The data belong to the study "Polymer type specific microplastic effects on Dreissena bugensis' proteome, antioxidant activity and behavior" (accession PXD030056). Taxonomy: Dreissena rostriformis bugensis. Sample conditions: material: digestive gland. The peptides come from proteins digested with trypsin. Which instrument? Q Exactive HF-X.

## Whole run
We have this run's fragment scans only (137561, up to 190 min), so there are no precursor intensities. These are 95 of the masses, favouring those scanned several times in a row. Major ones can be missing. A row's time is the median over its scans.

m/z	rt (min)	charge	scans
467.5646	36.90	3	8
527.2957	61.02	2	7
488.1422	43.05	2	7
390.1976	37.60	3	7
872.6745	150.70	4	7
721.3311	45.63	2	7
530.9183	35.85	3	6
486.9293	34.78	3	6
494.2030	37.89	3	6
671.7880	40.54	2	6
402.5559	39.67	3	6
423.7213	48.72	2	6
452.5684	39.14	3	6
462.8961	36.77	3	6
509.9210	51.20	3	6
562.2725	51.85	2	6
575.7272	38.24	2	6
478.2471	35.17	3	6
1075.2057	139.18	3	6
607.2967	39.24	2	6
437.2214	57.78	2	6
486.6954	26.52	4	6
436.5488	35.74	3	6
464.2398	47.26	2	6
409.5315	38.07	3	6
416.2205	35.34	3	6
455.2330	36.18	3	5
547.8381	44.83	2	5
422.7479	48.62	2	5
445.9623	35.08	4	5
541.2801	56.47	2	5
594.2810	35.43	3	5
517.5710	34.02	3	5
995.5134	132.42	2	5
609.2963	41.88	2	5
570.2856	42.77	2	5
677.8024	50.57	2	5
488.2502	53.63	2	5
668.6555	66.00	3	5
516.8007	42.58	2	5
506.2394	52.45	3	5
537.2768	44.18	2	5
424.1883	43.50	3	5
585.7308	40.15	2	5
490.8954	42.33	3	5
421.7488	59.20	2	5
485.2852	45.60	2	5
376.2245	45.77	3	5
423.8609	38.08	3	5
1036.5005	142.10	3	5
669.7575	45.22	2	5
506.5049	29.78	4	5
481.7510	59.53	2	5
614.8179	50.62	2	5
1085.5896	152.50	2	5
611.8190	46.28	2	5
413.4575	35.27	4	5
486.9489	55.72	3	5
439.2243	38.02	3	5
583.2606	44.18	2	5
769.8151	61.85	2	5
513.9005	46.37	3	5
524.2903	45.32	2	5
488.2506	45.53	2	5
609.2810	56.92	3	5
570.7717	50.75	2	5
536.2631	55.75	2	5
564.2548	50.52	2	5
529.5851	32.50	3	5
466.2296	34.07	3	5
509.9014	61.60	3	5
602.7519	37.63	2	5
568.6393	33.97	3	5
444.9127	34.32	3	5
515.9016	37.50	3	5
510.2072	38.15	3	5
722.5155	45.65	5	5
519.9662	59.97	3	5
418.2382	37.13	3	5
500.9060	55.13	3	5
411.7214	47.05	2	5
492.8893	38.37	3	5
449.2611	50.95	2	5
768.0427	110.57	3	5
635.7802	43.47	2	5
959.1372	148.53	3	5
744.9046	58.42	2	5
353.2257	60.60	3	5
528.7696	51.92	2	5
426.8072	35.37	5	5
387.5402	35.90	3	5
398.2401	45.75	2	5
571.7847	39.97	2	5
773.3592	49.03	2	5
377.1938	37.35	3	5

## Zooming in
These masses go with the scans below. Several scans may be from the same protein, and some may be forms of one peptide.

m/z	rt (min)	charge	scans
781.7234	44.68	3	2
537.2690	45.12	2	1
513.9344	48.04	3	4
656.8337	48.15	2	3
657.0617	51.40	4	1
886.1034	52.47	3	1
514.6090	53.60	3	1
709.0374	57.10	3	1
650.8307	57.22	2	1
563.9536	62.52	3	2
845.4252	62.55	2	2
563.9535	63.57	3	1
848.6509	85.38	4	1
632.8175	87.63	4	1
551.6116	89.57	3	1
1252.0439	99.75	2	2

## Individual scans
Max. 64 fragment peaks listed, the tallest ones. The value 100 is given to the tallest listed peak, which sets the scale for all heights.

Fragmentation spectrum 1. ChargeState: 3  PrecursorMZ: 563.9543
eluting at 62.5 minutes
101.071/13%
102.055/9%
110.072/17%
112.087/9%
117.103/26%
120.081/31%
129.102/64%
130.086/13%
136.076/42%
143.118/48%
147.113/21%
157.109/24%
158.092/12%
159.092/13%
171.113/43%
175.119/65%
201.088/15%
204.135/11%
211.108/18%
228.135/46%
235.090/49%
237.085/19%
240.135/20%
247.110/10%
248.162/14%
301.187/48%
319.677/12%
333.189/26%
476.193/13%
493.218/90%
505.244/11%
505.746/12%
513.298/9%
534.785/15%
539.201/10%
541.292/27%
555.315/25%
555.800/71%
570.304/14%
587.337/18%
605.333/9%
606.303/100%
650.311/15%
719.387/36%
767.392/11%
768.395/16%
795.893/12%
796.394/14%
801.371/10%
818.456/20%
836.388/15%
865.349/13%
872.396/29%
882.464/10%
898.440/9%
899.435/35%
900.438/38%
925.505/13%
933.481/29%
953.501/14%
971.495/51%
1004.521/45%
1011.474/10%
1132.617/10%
Ion assignments: y1+ +R at 175.119, y3+ +GT at 333.189, y4+ +C(+57.02) at 493.218, y4++ at 247.110, y5+ +I at 606.303, y6+ +I at 719.387, y7+ +V at 818.456, y8+ +D at 933.481, y9+ +A at 1004.521, y10+ +K at 1132.617, y14++ at 795.893, b2+ +VA at 171.113, b8+ at 872.396, y1-H2O+ at 157.109, y1-NH3+ at 158.092, y4-NH3+ at 476.193, a2+ at 143.118, E immonium at 102.055, R-NH3 immonium at 112.087, y14++ M+1 at 796.394
Peptide matches:
1. VAEEEKADVIIC(+57.02)GTR (99%)
Source protein: UspA domain-containing protein (DPMN_004534, A0A9D4MQZ5, Dreissena polymorpha)

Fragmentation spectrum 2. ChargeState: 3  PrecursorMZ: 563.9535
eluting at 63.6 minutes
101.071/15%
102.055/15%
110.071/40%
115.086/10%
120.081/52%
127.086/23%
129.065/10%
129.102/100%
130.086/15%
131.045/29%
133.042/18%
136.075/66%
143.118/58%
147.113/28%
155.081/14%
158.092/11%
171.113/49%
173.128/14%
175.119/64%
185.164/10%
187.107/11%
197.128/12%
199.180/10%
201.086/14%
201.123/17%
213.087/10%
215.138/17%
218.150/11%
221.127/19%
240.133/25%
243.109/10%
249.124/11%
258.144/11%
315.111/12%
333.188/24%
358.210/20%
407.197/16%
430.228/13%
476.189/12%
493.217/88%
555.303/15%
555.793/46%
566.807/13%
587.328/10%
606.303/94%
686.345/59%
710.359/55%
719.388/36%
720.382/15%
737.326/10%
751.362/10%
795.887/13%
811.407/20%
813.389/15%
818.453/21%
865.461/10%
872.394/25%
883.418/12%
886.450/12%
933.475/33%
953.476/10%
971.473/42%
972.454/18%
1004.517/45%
The same precursor as scan 1. Recurring here: that scan's y3+, y4+, y5+, y6+, y7+, y8+, y9+ and y14++.
Ion assignments: y1+ +R at 175.119, y3+ +GT at 333.188, y4+ +C(+57.02) at 493.217, y5+ +I at 606.303, y6+ +I at 719.388, y7+ +V at 818.453, y8+ +D at 933.475, y9+ +A at 1004.517, y10++ +K at 566.807, y14++ at 795.887, b2+ +VA at 171.113, b6+ at 686.345, b8+ +AD at 872.394, b9+ +V at 971.473, y1-NH3+ at 158.092, y4-NH3+ at 476.189, y13-H2O++ at 751.362, b9-H2O+ at 953.476, a2+ at 143.118, AE internal at 201.086, EK-H2O internal at 240.133, EK internal at 258.144, E immonium at 102.055, C(cam) immonium at 133.042
Peptide matches:
1. VAEEEKADVIIC(+57.02)GTR (99%)
Source protein: UspA domain-containing protein (DPMN_004534, A0A9D4MQZ5, Dreissena polymorpha)

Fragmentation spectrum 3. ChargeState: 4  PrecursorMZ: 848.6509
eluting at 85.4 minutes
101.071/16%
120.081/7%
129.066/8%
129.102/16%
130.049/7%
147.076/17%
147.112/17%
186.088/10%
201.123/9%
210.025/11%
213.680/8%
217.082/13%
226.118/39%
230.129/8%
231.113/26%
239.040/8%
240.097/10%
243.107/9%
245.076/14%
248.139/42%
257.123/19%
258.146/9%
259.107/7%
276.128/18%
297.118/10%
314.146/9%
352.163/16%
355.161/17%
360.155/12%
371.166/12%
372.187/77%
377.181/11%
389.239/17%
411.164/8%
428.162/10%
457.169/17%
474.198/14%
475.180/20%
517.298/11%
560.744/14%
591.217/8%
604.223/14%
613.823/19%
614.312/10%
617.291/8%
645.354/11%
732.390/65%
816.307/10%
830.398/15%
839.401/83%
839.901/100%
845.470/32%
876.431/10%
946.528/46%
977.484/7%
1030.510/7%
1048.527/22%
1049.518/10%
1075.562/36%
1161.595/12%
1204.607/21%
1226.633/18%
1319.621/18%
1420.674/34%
Ion assignments: y1+ +Q at 147.076, y3+ +PQ at 372.187, b2+ +QQ at 257.123, b3+ +G at 314.146, y1-H2O+ at 129.066, y1-NH3+ at 130.049, y3-NH3+ at 355.161, b2-NH3+ at 240.097, b3-NH3+ at 297.118, b4-NH3+ at 428.162, b5-NH3+ at 591.217, a1+ at 101.071
Peptide matches:
1. QQGMYQQANAILAQHQQQQAAAGGQQGGQPQQ (60%)
Source protein: K Homology domain-containing protein (DPMN_150610, A0A9D4FE32, Dreissena polymorpha), if the peptide is right
Apparently also in the isolation window: QFTDEETLSQQLEK/2 at m/z 848.40, with y1+ at 147.112, b3+ at 377.181, y3+ at 389.239, y4+ at 517.298, y5+ at 645.354, y6+ at 732.390, y7+ at 845.470, y9+ at 1075.562, y10+ at 1204.607, y12+ at 1420.674

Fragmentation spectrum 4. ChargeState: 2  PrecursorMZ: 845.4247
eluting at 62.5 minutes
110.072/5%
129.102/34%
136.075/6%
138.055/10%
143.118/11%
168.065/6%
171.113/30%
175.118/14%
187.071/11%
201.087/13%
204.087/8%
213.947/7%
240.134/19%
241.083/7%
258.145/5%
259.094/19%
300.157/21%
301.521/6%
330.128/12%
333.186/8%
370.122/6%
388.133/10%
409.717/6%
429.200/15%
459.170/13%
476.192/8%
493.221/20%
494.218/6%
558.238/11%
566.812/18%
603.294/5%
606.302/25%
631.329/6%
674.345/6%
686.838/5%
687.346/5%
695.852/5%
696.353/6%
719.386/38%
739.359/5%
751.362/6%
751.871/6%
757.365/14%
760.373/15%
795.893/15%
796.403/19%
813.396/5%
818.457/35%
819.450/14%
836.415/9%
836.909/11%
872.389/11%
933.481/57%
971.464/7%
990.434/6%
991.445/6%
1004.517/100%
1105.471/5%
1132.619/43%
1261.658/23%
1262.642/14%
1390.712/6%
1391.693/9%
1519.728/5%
The same neutral mass as scan 2, at another charge. Shared peaks include scan 2's y4+, y5+, y6+, y7+, y8+, y9+, y10++ and y14++.
Ion assignments: y1+ +R at 175.118, y3+ +GT at 333.186, y4+ +C(+57.02) at 493.221, y5+ +I at 606.302, y6+ +I at 719.386, y7+ +V at 818.457, y8+ +D at 933.481, y9+ +A at 1004.517, y10+ +K at 1132.619, y10++ at 566.812, y11+ +E at 1261.658, y11++ at 631.329, y12+ +E at 1390.712, y12++ at 695.852, y13+ +E at 1519.728, y13++ at 760.373, y14++ +A at 795.893, b2+ +VA at 171.113, b3+ +E at 300.157, b4+ +E at 429.200, b5+ +E at 558.238, b7+ +KA at 757.365, b8+ +D at 872.389, b9+ +V at 971.464, y4-NH3+ at 476.192, y12-H2O++ at 686.838, y12-NH3++ at 687.346, y13-H2O++ at 751.362, y13-NH3++ at 751.871, b7-H2O+ at 739.359, a2+ at 143.118, parent-H2O++ at 836.415, parent-NH3++ at 836.909, AD internal at 187.071, AE internal at 201.087, EK-H2O internal at 240.134, EE-H2O internal at 241.083, EK internal at 258.145, EE internal at 259.094, AEE internal at 330.128, EEE-H2O internal at 370.122, EEE internal at 388.133, AEEE internal at 459.170, y12++ M+1 at 696.353
Peptide matches:
1. VAEEEKADVIIC(+57.02)GTR (99%)
Source protein: UspA domain-containing protein (DPMN_004534, A0A9D4MQZ5, Dreissena polymorpha)

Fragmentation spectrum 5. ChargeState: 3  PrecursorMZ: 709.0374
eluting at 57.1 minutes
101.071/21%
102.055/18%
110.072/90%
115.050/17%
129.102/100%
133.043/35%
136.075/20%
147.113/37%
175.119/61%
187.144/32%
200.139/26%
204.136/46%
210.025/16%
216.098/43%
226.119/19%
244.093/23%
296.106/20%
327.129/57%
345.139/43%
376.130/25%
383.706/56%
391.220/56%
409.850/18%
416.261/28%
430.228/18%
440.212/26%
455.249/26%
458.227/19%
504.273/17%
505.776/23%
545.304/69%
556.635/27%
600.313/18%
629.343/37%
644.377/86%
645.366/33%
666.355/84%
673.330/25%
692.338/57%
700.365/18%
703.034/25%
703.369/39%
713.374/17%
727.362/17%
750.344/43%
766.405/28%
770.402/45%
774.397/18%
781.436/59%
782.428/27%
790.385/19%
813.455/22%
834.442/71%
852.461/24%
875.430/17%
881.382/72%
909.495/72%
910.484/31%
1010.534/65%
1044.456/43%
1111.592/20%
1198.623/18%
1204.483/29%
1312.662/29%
Ion assignments: y1+ +R at 175.119, y3+ +LQ at 416.261, y4+ +E at 545.304, y5+ +V at 644.377, y6+ +H at 781.436, y6++ at 391.220, y7+ +A at 852.461, y8+ +G at 909.495, y8++ at 455.249, y9+ +T at 1010.534, y9++ at 505.776, y10+ +T at 1111.592, y11+ +S at 1198.623, y12+ +N at 1312.662, y13++ +I at 713.374, y14++ +N at 770.402, y15++ +K at 834.442, b2+ +GG at 115.050, b3+ +E at 244.093, b4+ +T at 345.139, b5+ +I at 458.227, b7+ +KN at 700.365, b8+ +I at 813.455, b4-H2O+ at 327.129, b5-H2O+ at 440.212, a3+ at 216.098, a5+ at 430.228, parent-H2O+++ at 703.034, parent-NH3+++ at 703.369, Q immonium at 101.071, E immonium at 102.055, H immonium at 110.072
Peptide matches:
1. GGETIKNINSTTGAHVELQR (99%)
Source protein: K Homology domain-containing protein (DPMN_150610, A0A9D4FE32, Dreissena polymorpha)

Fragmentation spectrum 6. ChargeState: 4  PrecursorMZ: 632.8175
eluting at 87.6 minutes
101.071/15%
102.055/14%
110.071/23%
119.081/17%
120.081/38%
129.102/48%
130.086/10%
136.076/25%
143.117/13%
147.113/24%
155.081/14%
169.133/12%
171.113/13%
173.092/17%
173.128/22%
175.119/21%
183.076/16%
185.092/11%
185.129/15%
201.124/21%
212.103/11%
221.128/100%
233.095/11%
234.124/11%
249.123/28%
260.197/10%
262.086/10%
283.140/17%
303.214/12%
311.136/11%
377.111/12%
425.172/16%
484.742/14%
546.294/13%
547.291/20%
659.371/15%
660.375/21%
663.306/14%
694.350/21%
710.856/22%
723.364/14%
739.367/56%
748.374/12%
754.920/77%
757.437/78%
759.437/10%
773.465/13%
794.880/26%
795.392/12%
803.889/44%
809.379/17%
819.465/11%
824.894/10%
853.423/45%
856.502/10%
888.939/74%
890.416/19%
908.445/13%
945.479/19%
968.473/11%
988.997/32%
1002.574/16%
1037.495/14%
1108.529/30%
Ion assignments: y1+ +R at 175.119, y5+ at 660.375, y6+ +P at 757.437, y7+ +V at 856.502, b19+++ at 694.350, H immonium at 110.071
Peptide matches:
1. TLM(+15.99)GSVSDHVMHHSHVPVLVC(+71.04)R (15%)
2. TLMGSVSDHVM(+15.99)HHSHVPVLVC(+71.04)R (15%)
The fragments leave the site open.
Source protein: UspA domain-containing protein (DPMN_004534, A0A9D4MQZ5, Dreissena polymorpha), if the peptide is right

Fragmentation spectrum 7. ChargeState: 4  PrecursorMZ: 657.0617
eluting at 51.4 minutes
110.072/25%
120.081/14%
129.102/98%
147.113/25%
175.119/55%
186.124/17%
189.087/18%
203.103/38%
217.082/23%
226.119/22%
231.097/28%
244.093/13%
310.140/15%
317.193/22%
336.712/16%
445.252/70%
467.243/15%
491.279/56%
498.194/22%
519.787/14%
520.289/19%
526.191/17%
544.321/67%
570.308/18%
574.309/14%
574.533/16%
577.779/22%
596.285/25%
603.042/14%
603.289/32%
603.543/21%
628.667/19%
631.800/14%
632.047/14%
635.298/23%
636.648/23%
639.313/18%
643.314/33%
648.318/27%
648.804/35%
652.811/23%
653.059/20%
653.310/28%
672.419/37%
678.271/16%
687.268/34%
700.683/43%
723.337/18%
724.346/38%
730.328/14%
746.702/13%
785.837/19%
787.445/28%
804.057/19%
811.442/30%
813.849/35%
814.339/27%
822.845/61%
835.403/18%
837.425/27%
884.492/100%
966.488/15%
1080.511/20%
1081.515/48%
Ion assignments: y1+ +R at 175.119, y3+ +AA at 317.193, y4+ +Q at 445.252, y5+ +V at 544.321, y6+ +K at 672.419, y6++ at 336.712, y7+ +D at 787.445, y8+ +P at 884.492, y9++ +P at 491.279, y10++ +G at 519.787, y11++ +T at 570.308, y17+++ at 628.667, y19+++ +SE at 700.683, y22++++ +DGH at 603.042, y23++++ +D at 631.800, b2+ +TD at 217.082, b5+ +DGH at 526.191, b12++ at 687.268, b15++ +ITG at 822.845, b12-H2O++ at 678.271, b14-NH3++ at 785.837, b15-H2O++ at 813.849, b15-NH3++ at 814.339, a2+ at 189.087, a5+ at 498.194, parent-NH3++++ at 652.811, PPD internal at 310.140, H immonium at 110.072, y22++++ M+1 at 603.289, y22++++ M+2 at 603.543, y23++++ M+1 at 632.047, parent-NH3++++ M+1 at 653.059, parent-NH3++++ M+2 at 653.310
Peptide matches:
1. TDDGHSED(+14.02)RVC(+57.02)SITGPPDKVQAAR (35%)
2. TDDGHSE(+14.02)DRVC(+57.02)SITGPPDKVQAAR (20%)
3. TDDGHSEDR(+14.02)VC(+57.02)SITGPPDKVQAAR (15%)
4. TDD(+14.02)GHSEDRVC(+57.02)SITGPPDKVQAAR (10%)
The fragments leave the site open.
Source protein: K Homology domain-containing protein (DPMN_150610, A0A9D4FE32, Dreissena polymorpha), if the peptide is right

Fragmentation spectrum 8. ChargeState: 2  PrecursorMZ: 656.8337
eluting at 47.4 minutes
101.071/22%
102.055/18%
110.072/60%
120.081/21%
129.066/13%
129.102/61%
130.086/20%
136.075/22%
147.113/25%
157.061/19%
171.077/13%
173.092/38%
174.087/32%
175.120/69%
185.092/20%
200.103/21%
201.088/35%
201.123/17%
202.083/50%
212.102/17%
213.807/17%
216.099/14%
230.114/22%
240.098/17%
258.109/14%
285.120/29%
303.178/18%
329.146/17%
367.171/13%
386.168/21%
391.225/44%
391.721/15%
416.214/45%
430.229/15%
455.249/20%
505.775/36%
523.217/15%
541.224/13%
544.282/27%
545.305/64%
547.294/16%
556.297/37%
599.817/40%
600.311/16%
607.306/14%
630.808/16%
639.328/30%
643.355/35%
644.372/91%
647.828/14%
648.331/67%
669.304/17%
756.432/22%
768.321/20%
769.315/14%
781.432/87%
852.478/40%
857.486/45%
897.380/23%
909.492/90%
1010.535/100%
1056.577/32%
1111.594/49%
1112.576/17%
Relative to scan 5, the neutral mass is about 812.44 Da lighter. Recurring here: that scan's y6+, y6++, y7+, y8+, y8++, y9+, y9++ and y10+.
Ion assignments: y1+ +R at 175.120, y2+ +Q at 303.178, y4+ +EL at 545.305, y5+ +V at 644.372, y6+ +H at 781.432, y6++ at 391.225, y7+ +A at 852.478, y8+ +G at 909.492, y8++ at 455.249, y9+ +T at 1010.535, y9++ at 505.775, y10+ +T at 1111.594, y10++ at 556.297, y11++ +S at 599.817, b2+ +NS at 202.083, b7+ at 669.304, y10-H2O++ at 547.294, b3-H2O+ at 285.120, b4-H2O+ at 386.168, a2+ at 174.087, parent-H2O++ at 647.828, parent-NH3++ at 648.331, GA internal at 129.066, TGA-H2O internal at 212.102, TGA internal at 230.114, TGAH internal at 367.171, Q immonium at 101.071, E immonium at 102.055, H immonium at 110.072
Peptide matches:
1. NSTTGAHVELQR (99%)
Source protein: K Homology domain-containing protein (DPMN_150610, A0A9D4FE32, Dreissena polymorpha)

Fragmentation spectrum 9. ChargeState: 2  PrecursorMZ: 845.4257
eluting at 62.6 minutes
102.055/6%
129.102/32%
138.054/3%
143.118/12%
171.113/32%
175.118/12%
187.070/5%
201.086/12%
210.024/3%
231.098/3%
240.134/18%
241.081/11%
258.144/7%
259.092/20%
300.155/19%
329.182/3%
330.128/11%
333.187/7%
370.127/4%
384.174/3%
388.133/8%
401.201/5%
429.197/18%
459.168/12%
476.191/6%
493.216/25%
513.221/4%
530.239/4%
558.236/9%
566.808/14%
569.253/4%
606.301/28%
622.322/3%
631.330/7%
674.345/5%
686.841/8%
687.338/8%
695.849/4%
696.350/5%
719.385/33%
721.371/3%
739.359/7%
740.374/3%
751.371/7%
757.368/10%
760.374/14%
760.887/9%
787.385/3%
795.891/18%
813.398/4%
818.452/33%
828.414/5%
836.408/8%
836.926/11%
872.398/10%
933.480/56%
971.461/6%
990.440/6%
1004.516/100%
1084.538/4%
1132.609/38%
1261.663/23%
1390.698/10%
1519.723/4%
Same neutral mass as scan 2, in a different charge state. Recurring here: scan 2's y4+, y5+, y6+, y7+, y8+, y9+, y10++ and y14++.
Ion assignments: y1+ +R at 175.118, y3+ +GT at 333.187, y4+ +C(+57.02) at 493.216, y5+ +I at 606.301, y6+ +I at 719.385, y7+ +V at 818.452, y8+ +D at 933.480, y9+ +A at 1004.516, y10+ +K at 1132.609, y10++ at 566.808, y11+ +E at 1261.663, y11++ at 631.330, y12+ +E at 1390.698, y12++ at 695.849, y13+ +E at 1519.723, y13++ at 760.374, y14++ +A at 795.891, b2+ +VA at 171.113, b3+ +E at 300.155, b4+ +E at 429.197, b5+ +E at 558.236, b7+ +KA at 757.368, b8+ +D at 872.398, b9+ +V at 971.461, b10+ +I at 1084.538, y4-NH3+ at 476.191, y11-H2O++ at 622.322, y12-H2O++ at 686.841, y12-NH3++ at 687.338, y13-H2O++ at 751.371, y14-NH3++ at 787.385, b7-H2O+ at 739.359, a2+ at 143.118, a4+ at 401.201, AD internal at 187.070, AE internal at 201.086, EE-CO internal at 231.098, EK-H2O internal at 240.134, EE-H2O internal at 241.081, EK internal at 258.144, EE internal at 259.092, EKA internal at 329.182, AEE internal at 330.128, EEE internal at 388.133, AEEE internal at 459.168, E immonium at 102.055, y12++ M+1 at 696.350
Peptide matches:
1. VAEEEKADVIIC(+57.02)GTR (99%)
Source protein: UspA domain-containing protein (DPMN_004534, A0A9D4MQZ5, Dreissena polymorpha)

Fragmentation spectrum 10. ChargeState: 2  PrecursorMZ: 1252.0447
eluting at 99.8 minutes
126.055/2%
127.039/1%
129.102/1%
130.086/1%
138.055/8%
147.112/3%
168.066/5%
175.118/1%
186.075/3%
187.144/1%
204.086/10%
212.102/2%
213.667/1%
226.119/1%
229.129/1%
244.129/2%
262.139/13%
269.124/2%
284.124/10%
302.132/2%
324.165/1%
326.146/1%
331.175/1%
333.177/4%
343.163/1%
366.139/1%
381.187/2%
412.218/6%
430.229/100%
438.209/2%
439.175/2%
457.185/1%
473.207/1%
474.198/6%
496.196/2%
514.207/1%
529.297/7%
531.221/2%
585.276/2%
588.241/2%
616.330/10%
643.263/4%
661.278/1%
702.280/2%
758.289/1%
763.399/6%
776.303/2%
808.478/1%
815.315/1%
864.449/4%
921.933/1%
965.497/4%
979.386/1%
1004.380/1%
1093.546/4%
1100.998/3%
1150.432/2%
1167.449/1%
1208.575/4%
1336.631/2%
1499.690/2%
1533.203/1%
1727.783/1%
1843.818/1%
Ion assignments: y1+ +K at 147.112, y2+ +D at 262.139, y3+ +A at 333.177, y4+ +P at 430.229, y5+ +V at 529.297, y6+ +S at 616.330, y7+ +F at 763.399, y8+ +T at 864.449, y9+ +T at 965.497, y10+ +Q at 1093.546, y11+ +D at 1208.575, y12+ +Q at 1336.631, y13+ +Y at 1499.690, y16+ +GGN at 1727.783, y21++ at 1100.998, b6+ at 457.185, b7+ +G at 514.207, b8+ +F at 661.278, b9+ +D at 776.303, b12+ +GGN at 1004.380, b13+ +Y at 1167.449, y1-H2O+ at 129.102, y1-NH3+ at 130.086, y2-H2O+ at 244.129, y4-H2O+ at 412.218, b6-H2O+ at 439.175, b7-H2O+ at 496.196, b8-H2O+ at 643.263, b9-H2O+ at 758.289, b10-H2O+ at 815.315, b13-NH3+ at 1150.432, GGP internal at 212.102, GGPG internal at 269.124, PAD internal at 284.124, PGGFD internal at 474.198, PGGFDG internal at 531.221
Peptide matches:
1. GMGGPGGFDGGNYQDQTTFSVPADK (99%)
Source protein: K Homology domain-containing protein (DPMN_150610, A0A9D4FE32, Dreissena polymorpha)

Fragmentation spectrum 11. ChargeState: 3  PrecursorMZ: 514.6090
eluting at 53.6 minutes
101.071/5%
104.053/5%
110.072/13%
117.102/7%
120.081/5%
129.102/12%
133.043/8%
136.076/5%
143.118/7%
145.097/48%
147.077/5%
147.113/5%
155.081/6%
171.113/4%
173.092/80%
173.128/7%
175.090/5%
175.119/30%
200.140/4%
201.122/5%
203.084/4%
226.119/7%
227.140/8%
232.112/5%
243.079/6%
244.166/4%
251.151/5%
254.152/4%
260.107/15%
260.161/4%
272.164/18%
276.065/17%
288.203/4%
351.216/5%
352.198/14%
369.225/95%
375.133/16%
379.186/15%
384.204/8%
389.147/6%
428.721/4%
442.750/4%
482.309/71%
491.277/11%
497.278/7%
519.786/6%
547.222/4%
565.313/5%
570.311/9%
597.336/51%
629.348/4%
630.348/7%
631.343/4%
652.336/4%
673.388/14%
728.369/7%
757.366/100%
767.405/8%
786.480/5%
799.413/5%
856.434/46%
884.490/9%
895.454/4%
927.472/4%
Ion assignments: y1+ +R at 175.119, y8+ at 884.490, y8++ at 442.750, y9++ +P at 491.277, y10++ +G at 519.786, y11++ +T at 570.311, b2+ +VC at 203.084, a2+ at 175.090, Q immonium at 101.071
Peptide matches:
1. VCSITGPPDKVQAAR (65%)
Source protein: K Homology domain-containing protein (DPMN_150610, A0A9D4FE32, Dreissena polymorpha), if the peptide is right

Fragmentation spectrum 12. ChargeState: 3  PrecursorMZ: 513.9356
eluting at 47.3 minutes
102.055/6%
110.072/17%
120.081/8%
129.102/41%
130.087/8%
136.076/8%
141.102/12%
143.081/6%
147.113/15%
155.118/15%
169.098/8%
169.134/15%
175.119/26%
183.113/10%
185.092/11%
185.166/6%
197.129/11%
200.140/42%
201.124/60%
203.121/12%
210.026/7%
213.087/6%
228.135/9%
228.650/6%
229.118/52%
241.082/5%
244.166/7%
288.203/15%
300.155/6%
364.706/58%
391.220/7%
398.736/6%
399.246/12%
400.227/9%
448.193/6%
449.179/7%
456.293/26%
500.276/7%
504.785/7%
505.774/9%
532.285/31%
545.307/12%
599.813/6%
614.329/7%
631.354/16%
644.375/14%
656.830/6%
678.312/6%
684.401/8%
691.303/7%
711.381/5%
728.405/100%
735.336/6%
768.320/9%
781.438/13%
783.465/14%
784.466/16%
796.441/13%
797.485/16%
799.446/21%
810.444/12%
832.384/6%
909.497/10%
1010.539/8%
Relative to scan 8, this peptide measures about 227.13 Da heavier. Shared peaks include that scan's y4+, y5+, y6+, y6++, y8+, y9+, y9++ and y11++.
Ion assignments: y1+ +R at 175.119, y4+ +ELQ at 545.307, y5+ +V at 644.375, y6+ +H at 781.438, y6++ at 391.220, y8+ +GA at 909.497, y9+ +T at 1010.539, y9++ at 505.774, y11++ +ST at 599.813, y12++ +N at 656.830, b2+ +NI at 228.135, a2+ at 200.140, E immonium at 102.055, H immonium at 110.072
Peptide matches:
1. NINSTTGAHVELQR (99%)
Source protein: K Homology domain-containing protein (DPMN_150610, A0A9D4FE32, Dreissena polymorpha)
Apparently also in the isolation window: DLAPVQQTR/2 at m/z 514.28, with b2+ at 229.118, b3+ at 300.155, y4+ at 532.285, y5+ at 631.354, y6+ at 728.405, y7+ at 799.446

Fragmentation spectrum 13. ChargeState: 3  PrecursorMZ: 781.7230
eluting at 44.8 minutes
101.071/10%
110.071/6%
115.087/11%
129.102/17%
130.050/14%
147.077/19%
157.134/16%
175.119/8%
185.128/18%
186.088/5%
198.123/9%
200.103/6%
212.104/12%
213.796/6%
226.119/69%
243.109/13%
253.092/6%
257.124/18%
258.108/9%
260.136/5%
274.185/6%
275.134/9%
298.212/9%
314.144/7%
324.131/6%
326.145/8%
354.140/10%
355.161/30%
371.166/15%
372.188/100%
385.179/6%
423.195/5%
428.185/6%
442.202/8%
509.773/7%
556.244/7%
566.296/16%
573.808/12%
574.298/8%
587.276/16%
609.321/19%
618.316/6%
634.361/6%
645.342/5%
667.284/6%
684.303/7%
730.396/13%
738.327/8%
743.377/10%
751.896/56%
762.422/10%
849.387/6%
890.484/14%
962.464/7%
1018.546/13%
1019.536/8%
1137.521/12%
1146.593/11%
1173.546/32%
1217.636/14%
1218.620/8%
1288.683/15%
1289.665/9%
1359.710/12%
Ion assignments: y1+ +Q at 147.077, y2+ +Q at 275.134, y3+ +P at 372.188, b2+ +AI at 185.128, b3+ +L at 298.212, b6+ +AQH at 634.361, b7+ +Q at 762.422, b8+ +Q at 890.484, b9+ +Q at 1018.546, b9++ at 509.773, b10+ +Q at 1146.593, b10++ at 573.808, b11+ +A at 1217.636, b11++ at 609.321, b12+ +A at 1288.683, b13+ +A at 1359.710, y1-NH3+ at 130.050, y2-H2O+ at 257.124, y2-NH3+ at 258.108, y3-NH3+ at 355.161, a2+ at 157.134, GQ internal at 186.088, QP-CO internal at 198.123, AQ internal at 200.103, QP internal at 226.119, GGQ internal at 243.109, GQQ internal at 314.144, GGQQ internal at 371.166, QQQ internal at 385.179, Q immonium at 101.071, H immonium at 110.071
Peptide matches:
1. AILAQHQQQQAAAGGQQGGQPQQ (99%)
Source protein: K Homology domain-containing protein (DPMN_150610, A0A9D4FE32, Dreissena polymorpha)

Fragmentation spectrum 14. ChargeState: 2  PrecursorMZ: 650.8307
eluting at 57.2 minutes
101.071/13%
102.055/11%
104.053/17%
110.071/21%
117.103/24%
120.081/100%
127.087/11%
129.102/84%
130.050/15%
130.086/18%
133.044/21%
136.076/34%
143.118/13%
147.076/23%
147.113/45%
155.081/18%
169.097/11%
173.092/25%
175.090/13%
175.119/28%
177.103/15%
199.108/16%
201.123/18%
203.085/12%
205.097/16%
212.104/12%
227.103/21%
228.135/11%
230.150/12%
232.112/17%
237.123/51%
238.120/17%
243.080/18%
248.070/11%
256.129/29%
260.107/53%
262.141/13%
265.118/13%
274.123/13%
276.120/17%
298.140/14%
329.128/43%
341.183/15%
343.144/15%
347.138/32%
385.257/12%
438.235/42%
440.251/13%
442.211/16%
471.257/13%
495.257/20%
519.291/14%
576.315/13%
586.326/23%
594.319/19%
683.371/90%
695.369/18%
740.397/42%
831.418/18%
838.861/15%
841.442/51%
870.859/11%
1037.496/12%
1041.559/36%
Ion assignments: y1+ +Q at 147.076, y5+ at 586.326, y6+ +P at 683.371, y7+ +G at 740.397, y8+ +T at 841.442, y10+ +SI at 1041.559, b2+ +VC(+57.02) at 260.107, b3+ +S at 347.138, y1-NH3+ at 130.050, y2-H2O+ at 228.135, y4-H2O+ at 471.257, b3-H2O+ at 329.128, b4-H2O+ at 442.211, a2+ at 232.112, TGP-H2O internal at 238.120, TGP internal at 256.129, PDK internal at 341.183, PPDK internal at 438.235, PDKV internal at 440.251, Q immonium at 101.071, C(cam) immonium at 133.044
Peptide matches:
1. VC(+57.02)SITGPPDKVQ (99%)
Source protein: K Homology domain-containing protein (DPMN_150610, A0A9D4FE32, Dreissena polymorpha)

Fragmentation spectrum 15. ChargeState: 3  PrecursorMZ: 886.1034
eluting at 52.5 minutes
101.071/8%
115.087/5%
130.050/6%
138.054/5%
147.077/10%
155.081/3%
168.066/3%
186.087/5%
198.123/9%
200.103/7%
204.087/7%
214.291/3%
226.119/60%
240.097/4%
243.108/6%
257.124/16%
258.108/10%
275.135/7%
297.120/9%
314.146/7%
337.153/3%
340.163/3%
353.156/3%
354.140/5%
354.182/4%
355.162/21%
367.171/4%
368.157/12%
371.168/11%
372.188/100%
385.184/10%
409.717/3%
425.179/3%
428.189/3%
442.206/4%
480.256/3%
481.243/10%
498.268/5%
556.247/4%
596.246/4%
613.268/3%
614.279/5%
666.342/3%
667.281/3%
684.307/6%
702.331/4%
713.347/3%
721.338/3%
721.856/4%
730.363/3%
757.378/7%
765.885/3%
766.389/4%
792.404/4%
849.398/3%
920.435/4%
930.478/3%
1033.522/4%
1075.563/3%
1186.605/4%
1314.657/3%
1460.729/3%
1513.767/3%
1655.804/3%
Against scan 13, the neutral mass is about 313.14 Da heavier. The peaks in common include scan 13's y1+, y2+ and y3+. Shifted by that mass, divided by the ion's charge: scan 13's b2+ to 498.268 (b5+ here), b7+ to 1075.563 (b10+ here), b9++ to 666.342 (b12++ here), b11++ to 765.885 (b14++ here).
Ion assignments: y1+ +Q at 147.077, y2+ +Q at 275.135, y3+ +P at 372.188, b2+ +QA at 200.103, b3+ +N at 314.146, b4+ +A at 385.184, b5+ +I at 498.268, b10+ at 1075.563, b12++ +QQ at 666.342, b14++ +QA at 765.885, y1-NH3+ at 130.050, y2-H2O+ at 257.124, y2-NH3+ at 258.108, y3-NH3+ at 355.162, b3-NH3+ at 297.120, b4-H2O+ at 367.171, b4-NH3+ at 368.157, b5-H2O+ at 480.256, b5-NH3+ at 481.243, b9-NH3+ at 930.478, b11-NH3+ at 1186.605, b12-NH3+ at 1314.657, b13-NH3++ at 721.856, b14-NH3+ at 1513.767, b14-NH3++ at 757.378, b15-H2O++ at 792.404, b16-NH3+ at 1655.804, a1+ at 101.071, AN internal at 186.087, QP-CO internal at 198.123, QP internal at 226.119, GGQ internal at 243.108, GGQP internal at 340.163, GGQQ internal at 371.168, b14++ M+1 at 766.389
Peptide matches:
1. QANAILAQHQQQQAAAGGQQGGQPQQ (90%)
Source protein: K Homology domain-containing protein (DPMN_150610, A0A9D4FE32, Dreissena polymorpha)

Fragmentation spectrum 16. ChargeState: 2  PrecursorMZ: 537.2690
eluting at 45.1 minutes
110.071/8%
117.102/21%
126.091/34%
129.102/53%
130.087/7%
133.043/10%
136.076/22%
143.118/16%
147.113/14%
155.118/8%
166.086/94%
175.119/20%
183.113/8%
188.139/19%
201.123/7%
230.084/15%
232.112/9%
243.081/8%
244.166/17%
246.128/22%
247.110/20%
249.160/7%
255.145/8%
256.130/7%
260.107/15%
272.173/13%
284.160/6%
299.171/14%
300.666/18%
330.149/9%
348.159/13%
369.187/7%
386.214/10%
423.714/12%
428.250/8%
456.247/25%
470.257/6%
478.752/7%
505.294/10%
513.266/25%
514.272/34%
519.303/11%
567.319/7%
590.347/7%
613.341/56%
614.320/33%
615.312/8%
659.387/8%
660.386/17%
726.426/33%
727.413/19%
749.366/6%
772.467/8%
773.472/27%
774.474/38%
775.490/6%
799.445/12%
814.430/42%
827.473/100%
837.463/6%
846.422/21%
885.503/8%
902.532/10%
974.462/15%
Against scan 14, this peptide measures about 227.12 Da lighter. Recurring here: scan 14's b2+. Moved by the same mass: that scan's y6+ to 456.247 (y4+ here), y7+ to 513.266 (y5+ here), y8+ to 614.320 (y6+ here), y10+ to 814.430 (y8+ here).
Ion assignments: y1+ +K at 147.113, y4+ +PPD at 456.247, y5+ +G at 513.266, y6+ +T at 614.320, y8+ +SI at 814.430, y9+ +C(+57.02) at 974.462, b2+ +VC(+57.02) at 260.107, y1-H2O+ at 129.102, y1-NH3+ at 130.087, a2+ at 232.112, C(cam) immonium at 133.043
Peptide matches:
1. VC(+57.02)SITGPPDK (95%)
Source protein: K Homology domain-containing protein (DPMN_150610, A0A9D4FE32, Dreissena polymorpha)
Apparently also in the isolation window: VM(+15.99)TIVQNPR/2 at m/z 537.29, with y1+ at 175.119, b2+ at 247.110, y2+ at 272.173, b3+ at 348.159, y3+ at 386.214, y4+ at 514.272, y5+ at 613.341, y6+ at 726.426, y7+ at 827.473

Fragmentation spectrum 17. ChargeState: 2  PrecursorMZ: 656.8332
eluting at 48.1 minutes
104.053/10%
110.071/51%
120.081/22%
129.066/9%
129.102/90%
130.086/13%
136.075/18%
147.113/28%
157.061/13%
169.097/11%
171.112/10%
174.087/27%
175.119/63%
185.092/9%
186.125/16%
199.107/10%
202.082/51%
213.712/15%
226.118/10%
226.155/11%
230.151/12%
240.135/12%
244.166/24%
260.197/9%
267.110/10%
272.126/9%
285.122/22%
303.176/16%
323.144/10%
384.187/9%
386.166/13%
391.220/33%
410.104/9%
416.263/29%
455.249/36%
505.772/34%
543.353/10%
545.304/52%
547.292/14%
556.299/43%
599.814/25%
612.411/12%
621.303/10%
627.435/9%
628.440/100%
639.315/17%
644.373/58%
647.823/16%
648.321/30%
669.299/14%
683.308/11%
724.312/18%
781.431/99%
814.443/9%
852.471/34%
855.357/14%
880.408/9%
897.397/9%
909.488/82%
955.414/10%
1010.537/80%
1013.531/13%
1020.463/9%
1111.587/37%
Same precursor as scan 8. The peaks in common include scan 8's y7+, y8+, y8++, y9+, y9++, y10+, y10++ and y11++.
Ion assignments: y1+ +R at 175.119, y2+ +Q at 303.176, y3+ +L at 416.263, y4+ +E at 545.304, y5+ +V at 644.373, y6+ +H at 781.431, y6++ at 391.220, y7+ +A at 852.471, y8+ +G at 909.488, y8++ at 455.249, y9+ +T at 1010.537, y9++ at 505.772, y10+ +T at 1111.587, y10++ at 556.299, y11++ +S at 599.814, b2+ +NS at 202.082, b7+ at 669.299, b9+ +VE at 897.397, y10-H2O++ at 547.292, b3-H2O+ at 285.122, b4-H2O+ at 386.166, a2+ at 174.087, parent-H2O++ at 647.823, parent-NH3++ at 648.321, GA internal at 129.066, H immonium at 110.071
Peptide matches:
1. NSTTGAHVELQR (99%)
Source protein: K Homology domain-containing protein (DPMN_150610, A0A9D4FE32, Dreissena polymorpha)

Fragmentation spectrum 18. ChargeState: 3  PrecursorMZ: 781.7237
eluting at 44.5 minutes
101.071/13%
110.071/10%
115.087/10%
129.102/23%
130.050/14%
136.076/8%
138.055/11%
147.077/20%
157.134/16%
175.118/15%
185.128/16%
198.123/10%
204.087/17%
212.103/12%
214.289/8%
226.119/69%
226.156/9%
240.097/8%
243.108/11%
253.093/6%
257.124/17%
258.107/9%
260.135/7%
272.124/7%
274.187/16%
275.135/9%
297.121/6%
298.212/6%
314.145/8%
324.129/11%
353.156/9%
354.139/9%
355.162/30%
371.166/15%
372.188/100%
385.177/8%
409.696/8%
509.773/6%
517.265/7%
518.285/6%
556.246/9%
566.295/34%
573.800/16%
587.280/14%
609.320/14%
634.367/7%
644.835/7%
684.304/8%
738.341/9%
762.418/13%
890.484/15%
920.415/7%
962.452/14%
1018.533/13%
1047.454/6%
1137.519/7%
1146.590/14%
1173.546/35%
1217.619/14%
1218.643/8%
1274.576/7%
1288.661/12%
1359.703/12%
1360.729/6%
The same precursor as scan 13 and at about the same time. Shared peaks include scan 13's b10++, b11+, b11++, b12+, b13+, y1+, y2+ and y3+.
Ion assignments: y1+ +Q at 147.077, y2+ +Q at 275.135, y3+ +P at 372.188, b2+ +AI at 185.128, b3+ +L at 298.212, b6+ +AQH at 634.367, b7+ +Q at 762.418, b8+ +Q at 890.484, b9+ +Q at 1018.533, b9++ at 509.773, b10+ +Q at 1146.590, b10++ at 573.800, b11+ +A at 1217.619, b11++ at 609.320, b12+ +A at 1288.661, b12++ at 644.835, b13+ +A at 1359.703, y1-NH3+ at 130.050, y2-H2O+ at 257.124, y2-NH3+ at 258.107, y3-NH3+ at 355.162, a2+ at 157.134, QP-CO internal at 198.123, QP internal at 226.119, GGQ internal at 243.108, GQQ internal at 314.145, GGQQ internal at 371.166, Q immonium at 101.071, H immonium at 110.071
Peptide matches:
1. AILAQHQQQQAAAGGQQGGQPQQ (99%)
Source protein: K Homology domain-containing protein (DPMN_150610, A0A9D4FE32, Dreissena polymorpha)

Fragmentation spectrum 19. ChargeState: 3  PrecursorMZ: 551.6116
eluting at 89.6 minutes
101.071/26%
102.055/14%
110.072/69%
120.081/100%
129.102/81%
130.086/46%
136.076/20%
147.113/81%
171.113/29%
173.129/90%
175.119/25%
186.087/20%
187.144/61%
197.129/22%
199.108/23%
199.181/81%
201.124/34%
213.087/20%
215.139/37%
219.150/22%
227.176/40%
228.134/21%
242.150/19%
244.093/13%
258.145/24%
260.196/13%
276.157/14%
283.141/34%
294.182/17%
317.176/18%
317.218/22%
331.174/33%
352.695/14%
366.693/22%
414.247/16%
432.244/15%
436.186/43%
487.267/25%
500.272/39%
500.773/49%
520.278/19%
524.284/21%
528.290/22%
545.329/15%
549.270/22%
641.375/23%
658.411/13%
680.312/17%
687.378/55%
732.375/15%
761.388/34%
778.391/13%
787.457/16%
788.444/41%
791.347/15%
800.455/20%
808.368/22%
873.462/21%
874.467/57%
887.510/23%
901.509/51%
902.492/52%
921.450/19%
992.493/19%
Ion assignments: y1+ +K at 147.113, y2+ +E at 276.157, y3+ +C(+57.02) at 436.186, y4+ +I at 549.270, y5+ +M at 680.312, y6+ +Q at 808.368, y7+ +I at 921.450, y8+ +A at 992.493, y13++ at 778.391, b3+ +PGQ at 283.141, b5+ +IQ at 524.284, b6++ +H at 331.174, b7+ +A at 732.375, b7++ at 366.693, b9++ +IQ at 487.267, y1-H2O+ at 129.102, y1-NH3+ at 130.086, y2-H2O+ at 258.145, y6-NH3+ at 791.347, Q immonium at 101.071, E immonium at 102.055, H immonium at 110.072
Peptide matches:
1. PGQIQHAIQMIC(+57.02)EK (99%)
Source protein: K Homology domain-containing protein (DPMN_150610, A0A9D4FE32, Dreissena polymorpha)

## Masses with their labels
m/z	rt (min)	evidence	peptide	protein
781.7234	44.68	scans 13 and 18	AILAQHQQQQAAAGGQQGGQPQQ	K Homology domain-containing protein (A0A9D4FE32)
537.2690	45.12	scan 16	VC(+57.02)SITGPPDK	K Homology domain-containing protein (A0A9D4FE32)
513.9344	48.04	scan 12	NINSTTGAHVELQR	K Homology domain-containing protein (A0A9D4FE32)
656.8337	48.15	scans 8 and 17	NSTTGAHVELQR	K Homology domain-containing protein (A0A9D4FE32)
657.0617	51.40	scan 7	TDDGHSED(+14.02)RVC(+57.02)SITGPPDKVQAAR (only a guess)	K Homology domain-containing protein (A0A9D4FE32), if the peptide is right
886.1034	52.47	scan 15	QANAILAQHQQQQAAAGGQQGGQPQQ	K Homology domain-containing protein (A0A9D4FE32)
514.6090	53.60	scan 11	VCSITGPPDKVQAAR (uncertain)	K Homology domain-containing protein (A0A9D4FE32), if the peptide is right
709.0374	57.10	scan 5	GGETIKNINSTTGAHVELQR	K Homology domain-containing protein (A0A9D4FE32)
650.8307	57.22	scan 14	VC(+57.02)SITGPPDKVQ	K Homology domain-containing protein (A0A9D4FE32)
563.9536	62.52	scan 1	VAEEEKADVIIC(+57.02)GTR	UspA domain-containing protein (A0A9D4MQZ5)
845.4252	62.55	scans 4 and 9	VAEEEKADVIIC(+57.02)GTR	UspA domain-containing protein (A0A9D4MQZ5)
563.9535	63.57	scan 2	VAEEEKADVIIC(+57.02)GTR	UspA domain-containing protein (A0A9D4MQZ5)
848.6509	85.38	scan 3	QQGMYQQANAILAQHQQQQAAAGGQQGGQPQQ (uncertain)	K Homology domain-containing protein (A0A9D4FE32), if the peptide is right
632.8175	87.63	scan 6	TLM(+15.99)GSVSDHVMHHSHVPVLVC(+71.04)R (only a guess)	UspA domain-containing protein (A0A9D4MQZ5), if the peptide is right
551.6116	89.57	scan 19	PGQIQHAIQMIC(+57.02)EK	K Homology domain-containing protein (A0A9D4FE32)
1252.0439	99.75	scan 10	GMGGPGGFDGGNYQDQTTFSVPADK	K Homology domain-containing protein (A0A9D4FE32)

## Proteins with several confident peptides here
- Scans 5, 8, 10, 12, 13, 14, 15, 16, 17, 18 and 19: 9 peptides of K Homology domain-containing protein (DPMN_150610, A0A9D4FE32, Dreissena polymorpha). These scans cover residues 339-350, 400-424, 432-451, 468-481 and 644-669 of its 669 residues. Scans 3, 7 and 11 may belong here too.